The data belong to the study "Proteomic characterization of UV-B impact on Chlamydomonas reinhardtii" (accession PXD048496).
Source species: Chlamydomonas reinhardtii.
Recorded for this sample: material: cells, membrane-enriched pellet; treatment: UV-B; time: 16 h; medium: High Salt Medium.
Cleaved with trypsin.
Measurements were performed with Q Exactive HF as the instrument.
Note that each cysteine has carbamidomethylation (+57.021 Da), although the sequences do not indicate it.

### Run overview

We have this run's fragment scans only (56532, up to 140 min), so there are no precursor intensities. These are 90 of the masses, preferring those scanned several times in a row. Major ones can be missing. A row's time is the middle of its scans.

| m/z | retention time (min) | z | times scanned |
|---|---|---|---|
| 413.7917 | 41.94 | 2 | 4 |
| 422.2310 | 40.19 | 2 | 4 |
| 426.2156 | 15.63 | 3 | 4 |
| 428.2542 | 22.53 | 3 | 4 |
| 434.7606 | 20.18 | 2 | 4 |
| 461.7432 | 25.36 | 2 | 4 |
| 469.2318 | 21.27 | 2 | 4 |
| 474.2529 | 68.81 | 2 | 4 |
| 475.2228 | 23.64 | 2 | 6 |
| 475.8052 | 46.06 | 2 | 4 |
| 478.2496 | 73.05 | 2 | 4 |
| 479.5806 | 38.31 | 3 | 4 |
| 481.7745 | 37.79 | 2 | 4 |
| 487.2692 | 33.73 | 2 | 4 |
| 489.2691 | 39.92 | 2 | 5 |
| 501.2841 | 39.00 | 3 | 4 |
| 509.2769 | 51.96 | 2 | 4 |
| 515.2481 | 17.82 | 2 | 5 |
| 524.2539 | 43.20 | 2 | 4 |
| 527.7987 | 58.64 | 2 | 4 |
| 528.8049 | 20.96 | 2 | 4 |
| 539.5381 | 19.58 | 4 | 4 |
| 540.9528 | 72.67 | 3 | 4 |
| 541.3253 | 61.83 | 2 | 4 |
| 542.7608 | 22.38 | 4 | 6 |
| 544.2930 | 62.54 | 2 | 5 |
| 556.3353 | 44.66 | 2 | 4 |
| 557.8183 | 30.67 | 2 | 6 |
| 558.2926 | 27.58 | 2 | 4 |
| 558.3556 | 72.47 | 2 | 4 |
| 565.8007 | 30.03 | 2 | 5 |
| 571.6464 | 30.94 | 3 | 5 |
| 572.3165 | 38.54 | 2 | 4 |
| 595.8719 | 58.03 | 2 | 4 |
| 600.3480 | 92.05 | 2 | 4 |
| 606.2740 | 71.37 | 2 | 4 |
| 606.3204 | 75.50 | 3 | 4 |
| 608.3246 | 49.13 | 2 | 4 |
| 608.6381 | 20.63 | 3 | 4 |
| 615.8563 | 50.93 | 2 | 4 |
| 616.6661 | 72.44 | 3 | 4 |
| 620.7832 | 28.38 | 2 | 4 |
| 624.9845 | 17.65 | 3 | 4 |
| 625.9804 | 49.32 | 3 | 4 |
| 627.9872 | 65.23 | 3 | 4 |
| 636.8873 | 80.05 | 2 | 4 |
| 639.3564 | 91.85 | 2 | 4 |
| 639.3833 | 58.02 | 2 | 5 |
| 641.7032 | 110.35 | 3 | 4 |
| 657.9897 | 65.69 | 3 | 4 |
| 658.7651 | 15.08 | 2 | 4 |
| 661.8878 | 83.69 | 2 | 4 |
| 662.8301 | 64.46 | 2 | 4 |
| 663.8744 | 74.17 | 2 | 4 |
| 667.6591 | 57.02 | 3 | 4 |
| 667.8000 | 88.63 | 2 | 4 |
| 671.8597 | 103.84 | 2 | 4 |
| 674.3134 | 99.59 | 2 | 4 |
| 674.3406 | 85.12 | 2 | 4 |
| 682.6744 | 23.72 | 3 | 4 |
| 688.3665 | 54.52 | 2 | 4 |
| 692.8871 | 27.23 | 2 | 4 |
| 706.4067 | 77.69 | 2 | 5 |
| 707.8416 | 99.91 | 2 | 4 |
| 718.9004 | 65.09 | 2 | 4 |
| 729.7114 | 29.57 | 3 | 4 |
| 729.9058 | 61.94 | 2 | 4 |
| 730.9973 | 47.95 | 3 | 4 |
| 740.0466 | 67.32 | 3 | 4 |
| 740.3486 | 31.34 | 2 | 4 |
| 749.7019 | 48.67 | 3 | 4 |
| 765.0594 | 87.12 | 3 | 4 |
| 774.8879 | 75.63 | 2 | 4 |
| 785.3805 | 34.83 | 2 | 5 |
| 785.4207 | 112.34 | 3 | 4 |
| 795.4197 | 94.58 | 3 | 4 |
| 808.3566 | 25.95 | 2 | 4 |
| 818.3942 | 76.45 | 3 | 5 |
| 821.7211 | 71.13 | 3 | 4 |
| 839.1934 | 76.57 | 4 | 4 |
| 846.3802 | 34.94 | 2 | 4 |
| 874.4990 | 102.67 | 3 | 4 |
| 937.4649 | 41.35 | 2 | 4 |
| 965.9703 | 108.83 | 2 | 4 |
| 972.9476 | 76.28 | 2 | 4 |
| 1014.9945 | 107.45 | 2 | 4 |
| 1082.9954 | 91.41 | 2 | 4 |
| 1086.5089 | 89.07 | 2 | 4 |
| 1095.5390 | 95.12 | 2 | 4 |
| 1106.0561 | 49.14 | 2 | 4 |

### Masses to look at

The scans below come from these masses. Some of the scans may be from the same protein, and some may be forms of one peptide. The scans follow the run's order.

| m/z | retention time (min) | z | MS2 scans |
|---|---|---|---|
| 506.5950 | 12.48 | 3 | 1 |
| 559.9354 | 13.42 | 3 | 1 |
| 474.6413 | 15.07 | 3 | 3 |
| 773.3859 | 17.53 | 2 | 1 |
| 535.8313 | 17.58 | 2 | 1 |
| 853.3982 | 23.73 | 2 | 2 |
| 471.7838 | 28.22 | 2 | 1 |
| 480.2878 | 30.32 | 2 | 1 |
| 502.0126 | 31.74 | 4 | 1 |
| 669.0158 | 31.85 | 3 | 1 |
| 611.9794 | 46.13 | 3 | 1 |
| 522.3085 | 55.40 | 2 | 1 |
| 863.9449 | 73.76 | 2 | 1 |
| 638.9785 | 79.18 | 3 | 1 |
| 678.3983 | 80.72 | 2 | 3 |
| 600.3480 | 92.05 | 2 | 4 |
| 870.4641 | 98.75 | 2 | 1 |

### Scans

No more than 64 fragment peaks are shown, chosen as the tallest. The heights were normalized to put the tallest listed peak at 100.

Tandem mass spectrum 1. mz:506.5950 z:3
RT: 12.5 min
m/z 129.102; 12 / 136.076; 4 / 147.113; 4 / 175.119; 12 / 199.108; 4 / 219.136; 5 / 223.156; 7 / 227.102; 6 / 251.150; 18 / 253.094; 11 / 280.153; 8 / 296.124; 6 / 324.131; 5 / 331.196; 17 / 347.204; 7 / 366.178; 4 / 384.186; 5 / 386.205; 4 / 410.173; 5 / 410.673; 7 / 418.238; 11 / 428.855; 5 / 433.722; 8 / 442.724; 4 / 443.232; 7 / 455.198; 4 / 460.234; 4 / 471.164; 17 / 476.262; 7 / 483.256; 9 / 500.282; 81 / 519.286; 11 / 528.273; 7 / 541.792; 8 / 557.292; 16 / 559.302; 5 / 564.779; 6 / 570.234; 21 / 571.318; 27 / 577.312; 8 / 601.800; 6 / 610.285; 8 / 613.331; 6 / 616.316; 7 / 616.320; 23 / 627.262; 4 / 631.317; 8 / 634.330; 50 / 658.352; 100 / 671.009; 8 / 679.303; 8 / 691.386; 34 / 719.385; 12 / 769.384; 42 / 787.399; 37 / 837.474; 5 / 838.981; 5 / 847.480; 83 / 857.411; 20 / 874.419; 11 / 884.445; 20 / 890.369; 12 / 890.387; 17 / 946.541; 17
Candidate peptides:
* HLPAGTGPESAPVER - 99%
From: Squalene monooxygenase (CHLRE_17g734644v5, A0A2K3CR99)
Fragment ions: y1 +R = 175.12 | y4 +PVE = 500.28 | y5 +A = 571.32 | y6 +S = 658.35 | y7 +E = 787.40 | y8 +P = 884.45 | y8(2+) = 442.72 | b2 +HL = 251.15 | b5 +PAG = 476.26 | b6 +T = 577.31 | b7 +G = 634.33 | y3-NH3 = 386.21 | y4-NH3 = 483.26 | y7-H2O = 769.38 | y8-H2O(2+) = 433.72 | b6-H2O = 559.30 | b6-H2O(2+) = 280.15 | b7-H2O = 616.32 | a2 = 223.16 | int PE-CO = 199.11 | int PE = 227.10 | int PAGTG = 384.19

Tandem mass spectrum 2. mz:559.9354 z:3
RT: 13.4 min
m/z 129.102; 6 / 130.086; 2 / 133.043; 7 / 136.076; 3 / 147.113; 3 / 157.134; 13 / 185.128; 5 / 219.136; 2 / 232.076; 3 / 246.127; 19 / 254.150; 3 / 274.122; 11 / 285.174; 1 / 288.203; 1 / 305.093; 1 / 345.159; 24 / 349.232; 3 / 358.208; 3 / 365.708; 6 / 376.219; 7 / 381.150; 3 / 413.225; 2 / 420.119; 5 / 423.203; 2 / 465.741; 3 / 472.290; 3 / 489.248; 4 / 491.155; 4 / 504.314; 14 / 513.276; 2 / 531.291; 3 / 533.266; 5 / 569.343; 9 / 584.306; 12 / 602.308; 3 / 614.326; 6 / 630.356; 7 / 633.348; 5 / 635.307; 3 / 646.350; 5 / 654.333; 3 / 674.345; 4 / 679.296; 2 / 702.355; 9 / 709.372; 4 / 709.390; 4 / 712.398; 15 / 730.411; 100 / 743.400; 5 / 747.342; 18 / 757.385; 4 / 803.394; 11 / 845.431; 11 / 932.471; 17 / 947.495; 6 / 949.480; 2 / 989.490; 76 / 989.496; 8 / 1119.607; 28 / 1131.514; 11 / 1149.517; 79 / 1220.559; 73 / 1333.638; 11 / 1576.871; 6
Candidate peptides:
* ALCLACGSDPEKGTAK - 99%
From: Uncharacterized protein (CHLRE_17g713350v5, A8JDE3)
Fragment ions: y1 +K = 147.11 | y4 +GTA = 376.22 | y5 +K = 504.31 | y7 +PE = 730.41 | y7(2+) = 365.71 | y8 +D = 845.43 | y9 +S = 932.47 | y10 +G = 989.49 | y11 +C = 1149.52 | y12 +A = 1220.56 | y13 +L = 1333.64 | y14(2+) +C = 747.34 | b2 +AL = 185.13 | b3 +C = 345.16 | y1-H2O = 129.10 | y1-NH3 = 130.09 | y4-H2O = 358.21 | y7-H2O = 712.40 | y11-H2O = 1131.51 | a2 = 157.13 | int AC = 232.08 | int LC-CO = 246.13 | int LC = 274.12 | int CGS = 305.09 | int CGSD = 420.12 | int PEKGTA = 584.31 | imm C(cam) = 133.04

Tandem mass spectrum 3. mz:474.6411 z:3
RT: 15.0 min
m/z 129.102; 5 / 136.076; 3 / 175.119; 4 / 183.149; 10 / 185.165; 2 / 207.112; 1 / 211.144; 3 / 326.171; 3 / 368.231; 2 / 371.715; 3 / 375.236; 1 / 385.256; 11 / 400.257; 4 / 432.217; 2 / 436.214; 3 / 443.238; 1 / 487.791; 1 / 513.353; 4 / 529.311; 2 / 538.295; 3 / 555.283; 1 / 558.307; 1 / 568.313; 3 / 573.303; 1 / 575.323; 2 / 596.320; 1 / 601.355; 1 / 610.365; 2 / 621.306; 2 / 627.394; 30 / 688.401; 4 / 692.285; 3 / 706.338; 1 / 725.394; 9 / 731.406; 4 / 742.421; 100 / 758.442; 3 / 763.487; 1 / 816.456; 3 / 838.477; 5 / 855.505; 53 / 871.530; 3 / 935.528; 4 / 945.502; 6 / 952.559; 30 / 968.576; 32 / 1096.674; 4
Candidate peptides:
* VLLKPLETKPGVK - 90%
From: Peptidase C14 caspase domain-containing protein (CHLRE_03g184700v5, A8IRH4)
Fragment ions: y4 = 400.26 | y7 +ETK = 758.44 | y8 +L = 871.53 | y9 +P = 968.58 | y10 +K = 1096.67 | y1-H2O = 129.10 | a2 = 185.17

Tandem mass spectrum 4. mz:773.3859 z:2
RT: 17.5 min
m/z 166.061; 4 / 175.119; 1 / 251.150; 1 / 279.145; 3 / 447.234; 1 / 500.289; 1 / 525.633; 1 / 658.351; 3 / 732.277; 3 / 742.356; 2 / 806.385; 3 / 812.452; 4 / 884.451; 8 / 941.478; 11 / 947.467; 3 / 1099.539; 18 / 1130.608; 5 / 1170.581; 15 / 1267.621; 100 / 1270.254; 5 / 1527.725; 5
Against scan 1, this peptide measures about 27.99 Da heavier. The peaks in common include scan 1's y1, y4, y6 and y8. Shifted by that mass: scan 1's b2 to 279.15.
Candidate peptides:
* (+27.99)-HLPAGTGPESAPVER - 90%
From: Squalene monooxygenase (CHLRE_17g734644v5, A0A2K3CR99)
Fragment ions: y1 +R = 175.12 | y4 +PVE = 500.29 | y6 +SA = 658.35 | y8 +PE = 884.45 | y9 +G = 941.48 | y11 +GT = 1099.54 | y12 +A = 1170.58 | y13 +P = 1267.62 | b1 +(+27.99)-H = 166.06 | b2 +L = 279.15 | b4 +PA = 447.23 | a2 = 251.15

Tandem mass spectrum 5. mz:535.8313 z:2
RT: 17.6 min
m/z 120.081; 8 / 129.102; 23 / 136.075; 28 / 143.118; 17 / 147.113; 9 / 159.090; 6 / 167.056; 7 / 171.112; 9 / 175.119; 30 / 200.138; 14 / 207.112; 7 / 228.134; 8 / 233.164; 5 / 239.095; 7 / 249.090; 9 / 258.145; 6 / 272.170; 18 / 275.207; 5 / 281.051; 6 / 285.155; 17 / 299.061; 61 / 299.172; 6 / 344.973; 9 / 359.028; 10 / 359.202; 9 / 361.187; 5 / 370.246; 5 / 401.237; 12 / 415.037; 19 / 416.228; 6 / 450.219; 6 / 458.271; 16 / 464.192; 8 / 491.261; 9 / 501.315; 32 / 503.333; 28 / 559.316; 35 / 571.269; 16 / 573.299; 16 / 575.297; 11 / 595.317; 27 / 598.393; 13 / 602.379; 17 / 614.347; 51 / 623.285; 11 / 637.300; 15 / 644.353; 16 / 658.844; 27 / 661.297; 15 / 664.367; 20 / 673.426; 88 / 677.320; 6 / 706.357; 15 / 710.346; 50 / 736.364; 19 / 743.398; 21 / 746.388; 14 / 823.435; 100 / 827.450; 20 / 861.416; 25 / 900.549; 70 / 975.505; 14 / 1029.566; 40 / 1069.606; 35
Candidate peptides:
* AVNIAVDLKK - 99%
From: Serine hydroxymethyltransferase (shmt, Q8W4V3)
Fragment ions: y1 +K = 147.11 | y2 +K = 275.21 | y6 = 673.43 | y8 +NI = 900.55 | b2 +AV = 171.11 | b3 +N = 285.16 | y1-H2O = 129.10 | a2 = 143.12

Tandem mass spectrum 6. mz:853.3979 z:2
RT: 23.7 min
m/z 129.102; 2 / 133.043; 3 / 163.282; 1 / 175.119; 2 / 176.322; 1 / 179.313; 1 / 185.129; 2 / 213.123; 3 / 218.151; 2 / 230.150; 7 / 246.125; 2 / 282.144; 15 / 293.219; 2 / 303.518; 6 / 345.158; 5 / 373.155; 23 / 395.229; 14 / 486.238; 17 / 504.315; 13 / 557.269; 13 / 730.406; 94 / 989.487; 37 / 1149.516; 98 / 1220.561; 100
Against scan 2, this peptide measures about 28.00 Da heavier. Shared peaks include scan 2's y5, y7, y10, y11 and y12. Moved by the same mass: scan 2's b2 to 213.12, b3 to 373.16.
Candidate peptides:
* (+27.99)-ALCLACGSDPEKGTAK - 85%
From: Uncharacterized protein (CHLRE_17g713350v5, A8JDE3)
Fragment ions: y2 +AK = 218.15 | y5 +KGT = 504.32 | y7 +PE = 730.41 | y10 +GSD = 989.49 | y11 +C = 1149.52 | y12 +A = 1220.56 | b2 +(+27.99)-AL = 213.12 | b3 +C = 373.16 | b4 +L = 486.24 | b5 +A = 557.27 | y1-H2O = 129.10 | a2 = 185.13 | a3 = 345.16 | imm C(cam) = 133.04

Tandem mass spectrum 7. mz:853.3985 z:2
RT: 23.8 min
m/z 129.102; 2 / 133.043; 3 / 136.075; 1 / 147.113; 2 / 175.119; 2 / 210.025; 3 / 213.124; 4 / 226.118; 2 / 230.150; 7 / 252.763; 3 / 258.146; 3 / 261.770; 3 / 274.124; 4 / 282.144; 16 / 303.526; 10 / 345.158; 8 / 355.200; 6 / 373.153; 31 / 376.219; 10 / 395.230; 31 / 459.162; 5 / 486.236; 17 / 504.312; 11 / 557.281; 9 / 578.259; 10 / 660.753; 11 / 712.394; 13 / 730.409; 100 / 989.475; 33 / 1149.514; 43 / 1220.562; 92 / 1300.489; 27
Same precursor as scan 6 and at about the same time. Shared peaks include scan 6's b3, b4, b5, y5, y7, y10, y11 and y12.
Candidate peptides:
* (+27.99)-ALCLACGSDPEKGTAK - 85%
From: Uncharacterized protein (CHLRE_17g713350v5, A8JDE3)
Fragment ions: y1 +K = 147.11 | y4 +GTA = 376.22 | y5 +K = 504.31 | y7 +PE = 730.41 | y10 +GSD = 989.48 | y11 +C = 1149.51 | y12 +A = 1220.56 | b2 +(+27.99)-AL = 213.12 | b3 +C = 373.15 | b4 +L = 486.24 | b5 +A = 557.28 | y1-H2O = 129.10 | y7-H2O = 712.39 | a3 = 345.16 | int EK-CO = 230.15 | int EK = 258.15 | int LC = 274.12 | int PEK = 355.20 | imm C(cam) = 133.04

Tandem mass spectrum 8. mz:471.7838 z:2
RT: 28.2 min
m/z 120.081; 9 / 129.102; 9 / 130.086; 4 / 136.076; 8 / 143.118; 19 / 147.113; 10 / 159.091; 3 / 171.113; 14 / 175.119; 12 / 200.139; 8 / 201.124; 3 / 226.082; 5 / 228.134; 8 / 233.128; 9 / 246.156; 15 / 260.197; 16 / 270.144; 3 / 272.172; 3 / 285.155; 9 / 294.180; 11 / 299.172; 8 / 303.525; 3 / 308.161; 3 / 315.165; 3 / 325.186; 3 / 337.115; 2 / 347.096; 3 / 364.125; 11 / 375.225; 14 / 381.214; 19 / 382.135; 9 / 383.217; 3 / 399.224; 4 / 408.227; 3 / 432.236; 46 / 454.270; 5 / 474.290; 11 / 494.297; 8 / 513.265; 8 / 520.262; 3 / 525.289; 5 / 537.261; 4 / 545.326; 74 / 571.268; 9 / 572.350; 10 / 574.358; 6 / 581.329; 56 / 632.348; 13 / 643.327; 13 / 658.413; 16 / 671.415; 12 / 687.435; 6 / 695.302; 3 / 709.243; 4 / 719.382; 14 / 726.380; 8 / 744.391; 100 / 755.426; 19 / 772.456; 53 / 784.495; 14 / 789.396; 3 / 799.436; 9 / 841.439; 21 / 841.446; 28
Against scan 5, the neutral mass is about 128.10 Da lighter. Shared peaks include that scan's b2, b3 and y1. Shifted by that mass: that scan's y6 to 545.33 (y5 here), y8 to 772.46 (y7 here).
Candidate peptides:
* AVNIAVDLK - 99%
From: Serine hydroxymethyltransferase (shmt, Q8W4V3)
Fragment ions: y1 +K = 147.11 | y2 +L = 260.20 | y3 +D = 375.23 | y4 +V = 474.29 | y5 +A = 545.33 | y6 +I = 658.41 | y7 +N = 772.46 | b2 +AV = 171.11 | b3 +N = 285.16 | y1-H2O = 129.10 | y1-NH3 = 130.09 | y7-NH3 = 755.43 | b4-NH3 = 381.21 | a2 = 143.12 | int NIA = 299.17 | int IAVD = 399.22
Likely also present: TPYSLSFK/2 at m/z 471.75, with y2 = 294.18 | y4 = 494.30 | y5 = 581.33 | y6 = 744.39 | y7 = 841.45

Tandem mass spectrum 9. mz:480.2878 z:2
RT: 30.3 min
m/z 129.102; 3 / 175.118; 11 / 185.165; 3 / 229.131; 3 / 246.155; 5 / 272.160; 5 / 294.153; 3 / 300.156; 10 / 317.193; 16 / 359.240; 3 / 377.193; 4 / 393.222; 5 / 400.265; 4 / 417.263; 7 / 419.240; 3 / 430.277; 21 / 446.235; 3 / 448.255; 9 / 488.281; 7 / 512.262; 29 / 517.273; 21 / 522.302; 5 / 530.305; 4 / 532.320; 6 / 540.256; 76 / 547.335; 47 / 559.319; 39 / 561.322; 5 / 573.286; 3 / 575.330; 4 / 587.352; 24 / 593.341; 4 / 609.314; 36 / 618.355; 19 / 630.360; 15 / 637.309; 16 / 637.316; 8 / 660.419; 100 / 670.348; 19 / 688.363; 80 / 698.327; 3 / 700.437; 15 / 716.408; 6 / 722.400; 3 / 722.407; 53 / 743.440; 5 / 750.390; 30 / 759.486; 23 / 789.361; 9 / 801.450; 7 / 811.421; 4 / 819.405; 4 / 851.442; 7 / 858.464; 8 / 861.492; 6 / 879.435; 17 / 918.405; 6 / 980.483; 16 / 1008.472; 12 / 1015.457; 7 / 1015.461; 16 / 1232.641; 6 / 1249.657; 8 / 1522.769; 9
Candidate peptides:
* (+27.99)-TAVLFRPK - 85%
From: Serine hydroxymethyltransferase (shmt, Q8W4V3)
Fragment ions: y3 +RPK = 400.27 | y4 +F = 547.34 | y5 +L = 660.42 | y6 +V = 759.49 | b3 +(+27.99)-TAV = 300.16 | b6 +LFR = 716.41 | y1-H2O = 129.10 | y4-NH3 = 530.31 | a3 = 272.16 | int LFR = 417.26

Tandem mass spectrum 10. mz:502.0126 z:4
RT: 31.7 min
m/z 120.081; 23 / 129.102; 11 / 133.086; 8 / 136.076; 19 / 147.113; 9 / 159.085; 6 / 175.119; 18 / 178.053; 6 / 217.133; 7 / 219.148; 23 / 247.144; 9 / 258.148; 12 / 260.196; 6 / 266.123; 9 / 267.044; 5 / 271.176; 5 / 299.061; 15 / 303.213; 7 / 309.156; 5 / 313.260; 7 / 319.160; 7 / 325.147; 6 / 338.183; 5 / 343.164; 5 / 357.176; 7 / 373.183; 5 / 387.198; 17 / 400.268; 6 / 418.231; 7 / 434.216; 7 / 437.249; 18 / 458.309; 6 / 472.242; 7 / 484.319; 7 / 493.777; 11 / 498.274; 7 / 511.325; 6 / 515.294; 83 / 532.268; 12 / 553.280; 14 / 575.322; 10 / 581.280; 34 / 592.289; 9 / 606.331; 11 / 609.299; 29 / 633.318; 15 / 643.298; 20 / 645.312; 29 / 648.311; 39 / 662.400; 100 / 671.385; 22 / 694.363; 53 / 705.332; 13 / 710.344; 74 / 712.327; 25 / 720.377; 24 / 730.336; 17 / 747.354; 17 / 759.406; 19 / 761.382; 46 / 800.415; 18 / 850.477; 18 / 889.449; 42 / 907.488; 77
Candidate peptides:
* FVYQGVHQVFEGVPDRK - 90%
From: CobW C-terminal domain-containing protein (CHLRE_16g692901v5, A0A2K3CSE2)
Fragment ions: y1 +K = 147.11 | y2 +R = 303.21 | y4 +PD = 515.29 | y4(2+) = 258.15 | y6 +GV = 671.39 | y7 +E = 800.42 | b2 +FV = 247.14 | b6 = 694.36 | y1-H2O = 129.10 | y4-NH3 = 498.27 | a2 = 219.15 | imm F = 120.08 | imm Y = 136.08

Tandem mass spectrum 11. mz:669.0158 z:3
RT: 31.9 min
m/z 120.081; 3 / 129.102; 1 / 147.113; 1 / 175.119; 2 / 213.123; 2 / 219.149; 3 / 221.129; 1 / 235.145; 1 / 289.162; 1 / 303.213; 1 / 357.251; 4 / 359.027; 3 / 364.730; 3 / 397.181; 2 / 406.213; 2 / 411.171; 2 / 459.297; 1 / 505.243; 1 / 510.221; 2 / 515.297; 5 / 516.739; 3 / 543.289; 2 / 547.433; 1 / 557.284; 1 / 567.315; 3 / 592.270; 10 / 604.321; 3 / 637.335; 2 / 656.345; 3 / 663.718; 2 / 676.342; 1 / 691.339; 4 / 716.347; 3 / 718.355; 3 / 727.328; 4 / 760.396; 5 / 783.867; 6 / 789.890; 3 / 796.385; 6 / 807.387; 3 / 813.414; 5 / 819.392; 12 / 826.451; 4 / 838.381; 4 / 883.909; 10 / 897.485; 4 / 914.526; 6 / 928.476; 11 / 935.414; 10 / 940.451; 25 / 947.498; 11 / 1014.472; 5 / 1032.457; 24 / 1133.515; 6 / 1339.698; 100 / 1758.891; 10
Same neutral mass as scan 10, in a different charge state and at about the same time. The peaks in common include scan 10's y1, y2 and y4.
Candidate peptides:
* FVYQGVHQVFEGVPDRK - 90%
From: CobW C-terminal domain-containing protein (CHLRE_16g692901v5, A0A2K3CSE2)
Fragment ions: y1 +K = 147.11 | y2 +R = 303.21 | y4 +PD = 515.30 | y8 = 947.50 | y11(2+) +HQV = 656.35 | y15 = 1758.89 | y1-H2O = 129.10 | b6-H2O = 676.34 | b7-H2O = 813.41 | a2 = 219.15 | imm F = 120.08

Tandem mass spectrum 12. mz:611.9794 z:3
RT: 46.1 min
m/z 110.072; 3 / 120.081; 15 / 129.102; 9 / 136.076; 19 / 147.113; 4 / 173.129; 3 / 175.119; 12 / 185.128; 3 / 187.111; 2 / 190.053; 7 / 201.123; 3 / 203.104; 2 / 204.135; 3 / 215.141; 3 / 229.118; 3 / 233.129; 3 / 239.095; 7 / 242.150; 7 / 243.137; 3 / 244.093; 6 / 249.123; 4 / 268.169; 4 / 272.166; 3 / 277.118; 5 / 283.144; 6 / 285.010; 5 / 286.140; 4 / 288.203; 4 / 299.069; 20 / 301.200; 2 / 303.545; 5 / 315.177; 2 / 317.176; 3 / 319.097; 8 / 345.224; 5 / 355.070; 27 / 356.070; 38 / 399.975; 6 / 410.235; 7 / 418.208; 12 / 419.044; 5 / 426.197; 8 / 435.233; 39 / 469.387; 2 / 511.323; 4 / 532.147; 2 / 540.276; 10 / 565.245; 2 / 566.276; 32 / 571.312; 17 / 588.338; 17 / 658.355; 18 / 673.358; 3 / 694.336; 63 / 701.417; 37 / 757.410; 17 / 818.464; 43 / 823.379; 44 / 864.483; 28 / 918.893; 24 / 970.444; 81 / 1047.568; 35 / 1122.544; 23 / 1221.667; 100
Candidate peptides:
* KISATSIYFEQMPYR - 99%
From: Serine hydroxymethyltransferase (shmt, Q8W4V3)
Fragment ions: y1 +R = 175.12 | y3 +PY = 435.23 | y4 +M = 566.28 | y5 +Q = 694.34 | y6 +E = 823.38 | y7 +F = 970.44 | b6 = 588.34 | b7 +I = 701.42 | b8 +Y = 864.48 | y3-NH3 = 418.21 | b5-H2O(2+) = 242.15 | b6-NH3 = 571.31 | int IS-CO = 173.13 | int IS = 201.12 | int FE-CO = 249.12 | int FE = 277.12 | imm F = 120.08 | imm Y = 136.08

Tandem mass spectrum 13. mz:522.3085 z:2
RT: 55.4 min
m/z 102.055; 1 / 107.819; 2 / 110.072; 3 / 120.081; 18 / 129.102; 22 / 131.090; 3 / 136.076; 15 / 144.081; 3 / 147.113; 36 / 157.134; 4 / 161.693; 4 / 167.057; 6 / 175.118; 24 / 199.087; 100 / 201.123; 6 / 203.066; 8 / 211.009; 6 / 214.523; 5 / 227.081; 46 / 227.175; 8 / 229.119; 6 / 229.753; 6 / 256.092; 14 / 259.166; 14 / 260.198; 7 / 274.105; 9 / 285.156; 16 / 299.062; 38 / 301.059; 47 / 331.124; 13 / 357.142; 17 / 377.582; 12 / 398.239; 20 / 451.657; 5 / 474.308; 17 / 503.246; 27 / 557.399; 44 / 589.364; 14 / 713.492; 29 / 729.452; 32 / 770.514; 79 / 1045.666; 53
Candidate peptides:
* (+27.99)-SSAGGVALLIK - 85%
From: Plastid lipid-associated protein/fibrillin conserved domain-containing protein (CHLRE_12g534250v5, A8IVP7)
Fragment ions: y1 +K = 147.11 | y2 +I = 260.20 | y5 +ALL = 557.40 | y7 +GV = 713.49 | y8 +G = 770.51 | b2 +(+27.99)-SS = 203.07 | b3 +A = 274.11 | b4 +G = 331.12 | y1-H2O = 129.10 | b3-H2O = 256.09 | int AGGV = 285.16

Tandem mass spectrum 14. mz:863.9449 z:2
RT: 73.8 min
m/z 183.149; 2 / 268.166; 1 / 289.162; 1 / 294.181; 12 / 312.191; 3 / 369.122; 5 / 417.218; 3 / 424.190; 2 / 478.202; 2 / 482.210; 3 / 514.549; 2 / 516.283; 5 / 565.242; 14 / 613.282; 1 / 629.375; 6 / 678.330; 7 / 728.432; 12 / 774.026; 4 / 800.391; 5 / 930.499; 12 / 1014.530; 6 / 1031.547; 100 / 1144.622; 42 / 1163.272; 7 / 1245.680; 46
Candidate peptides:
* CQ(-17.03)PLTITSDVLVQNR - 70%
From: Hydroxyproline-rich cell wall protein (CHLRE_16g693600v5, A0A2K3CSD7), if the peptide is right
Fragment ions: y2 +NR = 289.16 | y3 +Q = 417.22 | y4 +V = 516.28 | y5 +L = 629.38 | y6 +V = 728.43 | y8 +SD = 930.50 | y9 +T = 1031.55 | y10 +I = 1144.62 | y11 +T = 1245.68 | b3 +CQ(-17.03)P = 369.12 | b4 +L = 482.21 | y9-NH3 = 1014.53 | b5-H2O = 565.24 | b6-H2O = 678.33 | int PLT-H2O = 294.18 | int PLT = 312.19

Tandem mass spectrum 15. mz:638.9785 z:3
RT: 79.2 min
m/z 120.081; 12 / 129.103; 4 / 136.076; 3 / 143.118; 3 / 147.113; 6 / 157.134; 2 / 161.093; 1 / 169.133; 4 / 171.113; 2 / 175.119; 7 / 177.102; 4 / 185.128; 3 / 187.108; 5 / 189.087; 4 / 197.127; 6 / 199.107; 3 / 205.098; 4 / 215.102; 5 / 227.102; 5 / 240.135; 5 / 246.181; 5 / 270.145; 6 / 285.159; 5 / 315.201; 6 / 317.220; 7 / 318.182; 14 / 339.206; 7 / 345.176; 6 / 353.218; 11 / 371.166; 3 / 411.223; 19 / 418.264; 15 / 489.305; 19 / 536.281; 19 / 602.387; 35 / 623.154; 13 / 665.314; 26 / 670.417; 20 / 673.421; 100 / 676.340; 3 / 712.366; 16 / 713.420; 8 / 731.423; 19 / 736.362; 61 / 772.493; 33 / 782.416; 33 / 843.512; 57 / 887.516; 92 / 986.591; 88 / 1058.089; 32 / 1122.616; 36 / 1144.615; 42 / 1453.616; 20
Candidate peptides:
* GFVEKDFEQVAEFVDR - 75%
From: Serine hydroxymethyltransferase (shmt, Q8W4V3), if the peptide is right
Fragment ions: y1 +R = 175.12 | y4 +FVD = 536.28 | y5 +E = 665.31 | y6 +A = 736.36 | b2 +GF = 205.10 | b6 = 676.34 | a2 = 177.10 | imm F = 120.08
Likely also present: STVGLNASPVVDVALATAVK/3 at m/z 638.03, with y1 = 147.11 | b2 = 189.09 | y2 = 246.18 | y3 = 317.22 | b4 = 345.18 | y4 = 418.26 | y5 = 489.31 | y6 = 602.39 | y7 = 673.42 | y8 = 772.49 | y9 = 887.52 | y10 = 986.59

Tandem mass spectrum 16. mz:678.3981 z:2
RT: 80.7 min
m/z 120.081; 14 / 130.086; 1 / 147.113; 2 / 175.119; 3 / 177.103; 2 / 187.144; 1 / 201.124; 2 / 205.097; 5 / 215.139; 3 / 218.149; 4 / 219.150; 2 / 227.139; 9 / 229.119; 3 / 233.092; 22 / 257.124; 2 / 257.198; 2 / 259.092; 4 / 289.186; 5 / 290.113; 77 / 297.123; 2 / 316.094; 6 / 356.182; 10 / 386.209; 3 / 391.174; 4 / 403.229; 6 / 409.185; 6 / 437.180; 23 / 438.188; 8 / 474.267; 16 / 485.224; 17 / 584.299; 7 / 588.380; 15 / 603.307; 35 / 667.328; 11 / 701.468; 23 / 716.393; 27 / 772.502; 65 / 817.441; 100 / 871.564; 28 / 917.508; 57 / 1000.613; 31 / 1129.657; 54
Candidate peptides:
* (+27.99)-VVEEVALIATKR - 85%
From: Uncharacterized protein (CHLRE_12g498250v5, A8JGK1)
Fragment ions: y1 +R = 175.12 | y5 = 588.38 | y6 +L = 701.47 | y7 +A = 772.50 | y8 +V = 871.56 | y9 +E = 1000.61 | y10 +E = 1129.66 | b2 +(+27.99)-VV = 227.14 | b3 +E = 356.18 | b4 +E = 485.22

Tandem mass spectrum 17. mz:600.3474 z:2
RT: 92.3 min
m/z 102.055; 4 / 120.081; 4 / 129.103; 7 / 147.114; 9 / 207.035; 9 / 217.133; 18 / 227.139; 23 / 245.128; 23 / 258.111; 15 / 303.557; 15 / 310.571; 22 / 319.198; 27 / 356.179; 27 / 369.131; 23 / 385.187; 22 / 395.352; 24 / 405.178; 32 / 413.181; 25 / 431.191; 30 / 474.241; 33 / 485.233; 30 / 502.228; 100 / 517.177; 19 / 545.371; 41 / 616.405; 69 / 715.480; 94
Against scan 16, the neutral mass is about 156.10 Da lighter. Recurring here: scan 16's b2, b3 and b4. Shifted by that mass: that scan's y6 to 545.37 (y5 here), y7 to 616.41 (y6 here), y8 to 715.48 (y7 here).
Candidate peptides:
* (+27.99)-VVEEVALIATK - 90%
From: Uncharacterized protein (CHLRE_12g498250v5, A8JGK1)
Fragment ions: y1 +K = 147.11 | y3 +AT = 319.20 | y5 +LI = 545.37 | y6 +A = 616.41 | y7 +V = 715.48 | b2 +(+27.99)-VV = 227.14 | b3 +E = 356.18 | b4 +E = 485.23 | y1-H2O = 129.10 | imm E = 102.06

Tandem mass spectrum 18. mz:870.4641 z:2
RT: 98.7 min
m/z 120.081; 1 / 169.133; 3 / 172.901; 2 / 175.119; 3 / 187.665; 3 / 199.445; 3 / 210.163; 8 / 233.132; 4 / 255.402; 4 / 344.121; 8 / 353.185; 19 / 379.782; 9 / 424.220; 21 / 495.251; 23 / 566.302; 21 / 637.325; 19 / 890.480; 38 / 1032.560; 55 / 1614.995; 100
Candidate peptides:
* (-17.03)-QQLAAAAAAAAAGQLGAFR - 90%
From: Uncharacterized protein (CHLRE_09g416000v5, A0A2K3DFZ6)
Fragment ions: y1 +R = 175.12 | y9 = 890.48 | y11 +AA = 1032.56 | b3 +(-17.03)-QQL = 353.19 | b4 +A = 424.22 | b5 +A = 495.25 | b6 +A = 566.30 | b7 +A = 637.33 | imm F = 120.08

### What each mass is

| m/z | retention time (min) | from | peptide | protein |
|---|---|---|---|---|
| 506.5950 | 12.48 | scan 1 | HLPAGTGPESAPVER | Squalene monooxygenase (A0A2K3CR99) |
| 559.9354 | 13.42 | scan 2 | ALCLACGSDPEKGTAK | Uncharacterized protein (A8JDE3) |
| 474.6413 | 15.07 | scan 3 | VLLKPLETKPGVK | Peptidase C14 caspase domain-containing protein (A8IRH4) |
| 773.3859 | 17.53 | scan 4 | (+27.99)-HLPAGTGPESAPVER | Squalene monooxygenase (A0A2K3CR99) |
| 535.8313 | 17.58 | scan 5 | AVNIAVDLKK | shmt |
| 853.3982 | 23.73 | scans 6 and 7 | (+27.99)-ALCLACGSDPEKGTAK | Uncharacterized protein (A8JDE3) |
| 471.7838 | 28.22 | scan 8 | AVNIAVDLK | shmt |
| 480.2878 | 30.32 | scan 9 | (+27.99)-TAVLFRPK | shmt |
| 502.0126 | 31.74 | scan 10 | FVYQGVHQVFEGVPDRK | CobW C-terminal domain-containing protein (A0A2K3CSE2) |
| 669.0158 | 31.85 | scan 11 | FVYQGVHQVFEGVPDRK | CobW C-terminal domain-containing protein (A0A2K3CSE2) |
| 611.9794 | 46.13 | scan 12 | KISATSIYFEQMPYR | shmt |
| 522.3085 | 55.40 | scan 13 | (+27.99)-SSAGGVALLIK | Plastid lipid-associated protein/fibrillin conserved domain-containing protein (A8IVP7) |
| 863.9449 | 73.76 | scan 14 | CQ(-17.03)PLTITSDVLVQNR (uncertain) | Hydroxyproline-rich cell wall protein (A0A2K3CSD7), if the peptide is right |
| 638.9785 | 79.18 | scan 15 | GFVEKDFEQVAEFVDR (uncertain) | shmt, if the peptide is right |
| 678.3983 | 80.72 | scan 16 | (+27.99)-VVEEVALIATKR | Uncharacterized protein (A8JGK1) |
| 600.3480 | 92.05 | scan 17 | (+27.99)-VVEEVALIATK | Uncharacterized protein (A8JGK1) |
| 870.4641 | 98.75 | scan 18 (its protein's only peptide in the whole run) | (-17.03)-QQLAAAAAAAAAGQLGAFR | Uncharacterized protein (A0A2K3DFZ6) (rests on one peptide) |

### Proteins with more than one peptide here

- Scans 5, 8, 9 and 12: 4 peptides of Serine hydroxymethyltransferase (shmt, Q8W4V3). These scans cover residues 194-208, 224-231 and 463-472 of its 520 residues. Scan 15 may belong here too.
- Scans 16 and 17: 2 peptides of Uncharacterized protein (CHLRE_12g498250v5, A8JGK1). These scans cover residues 34-45 of its 139 residues.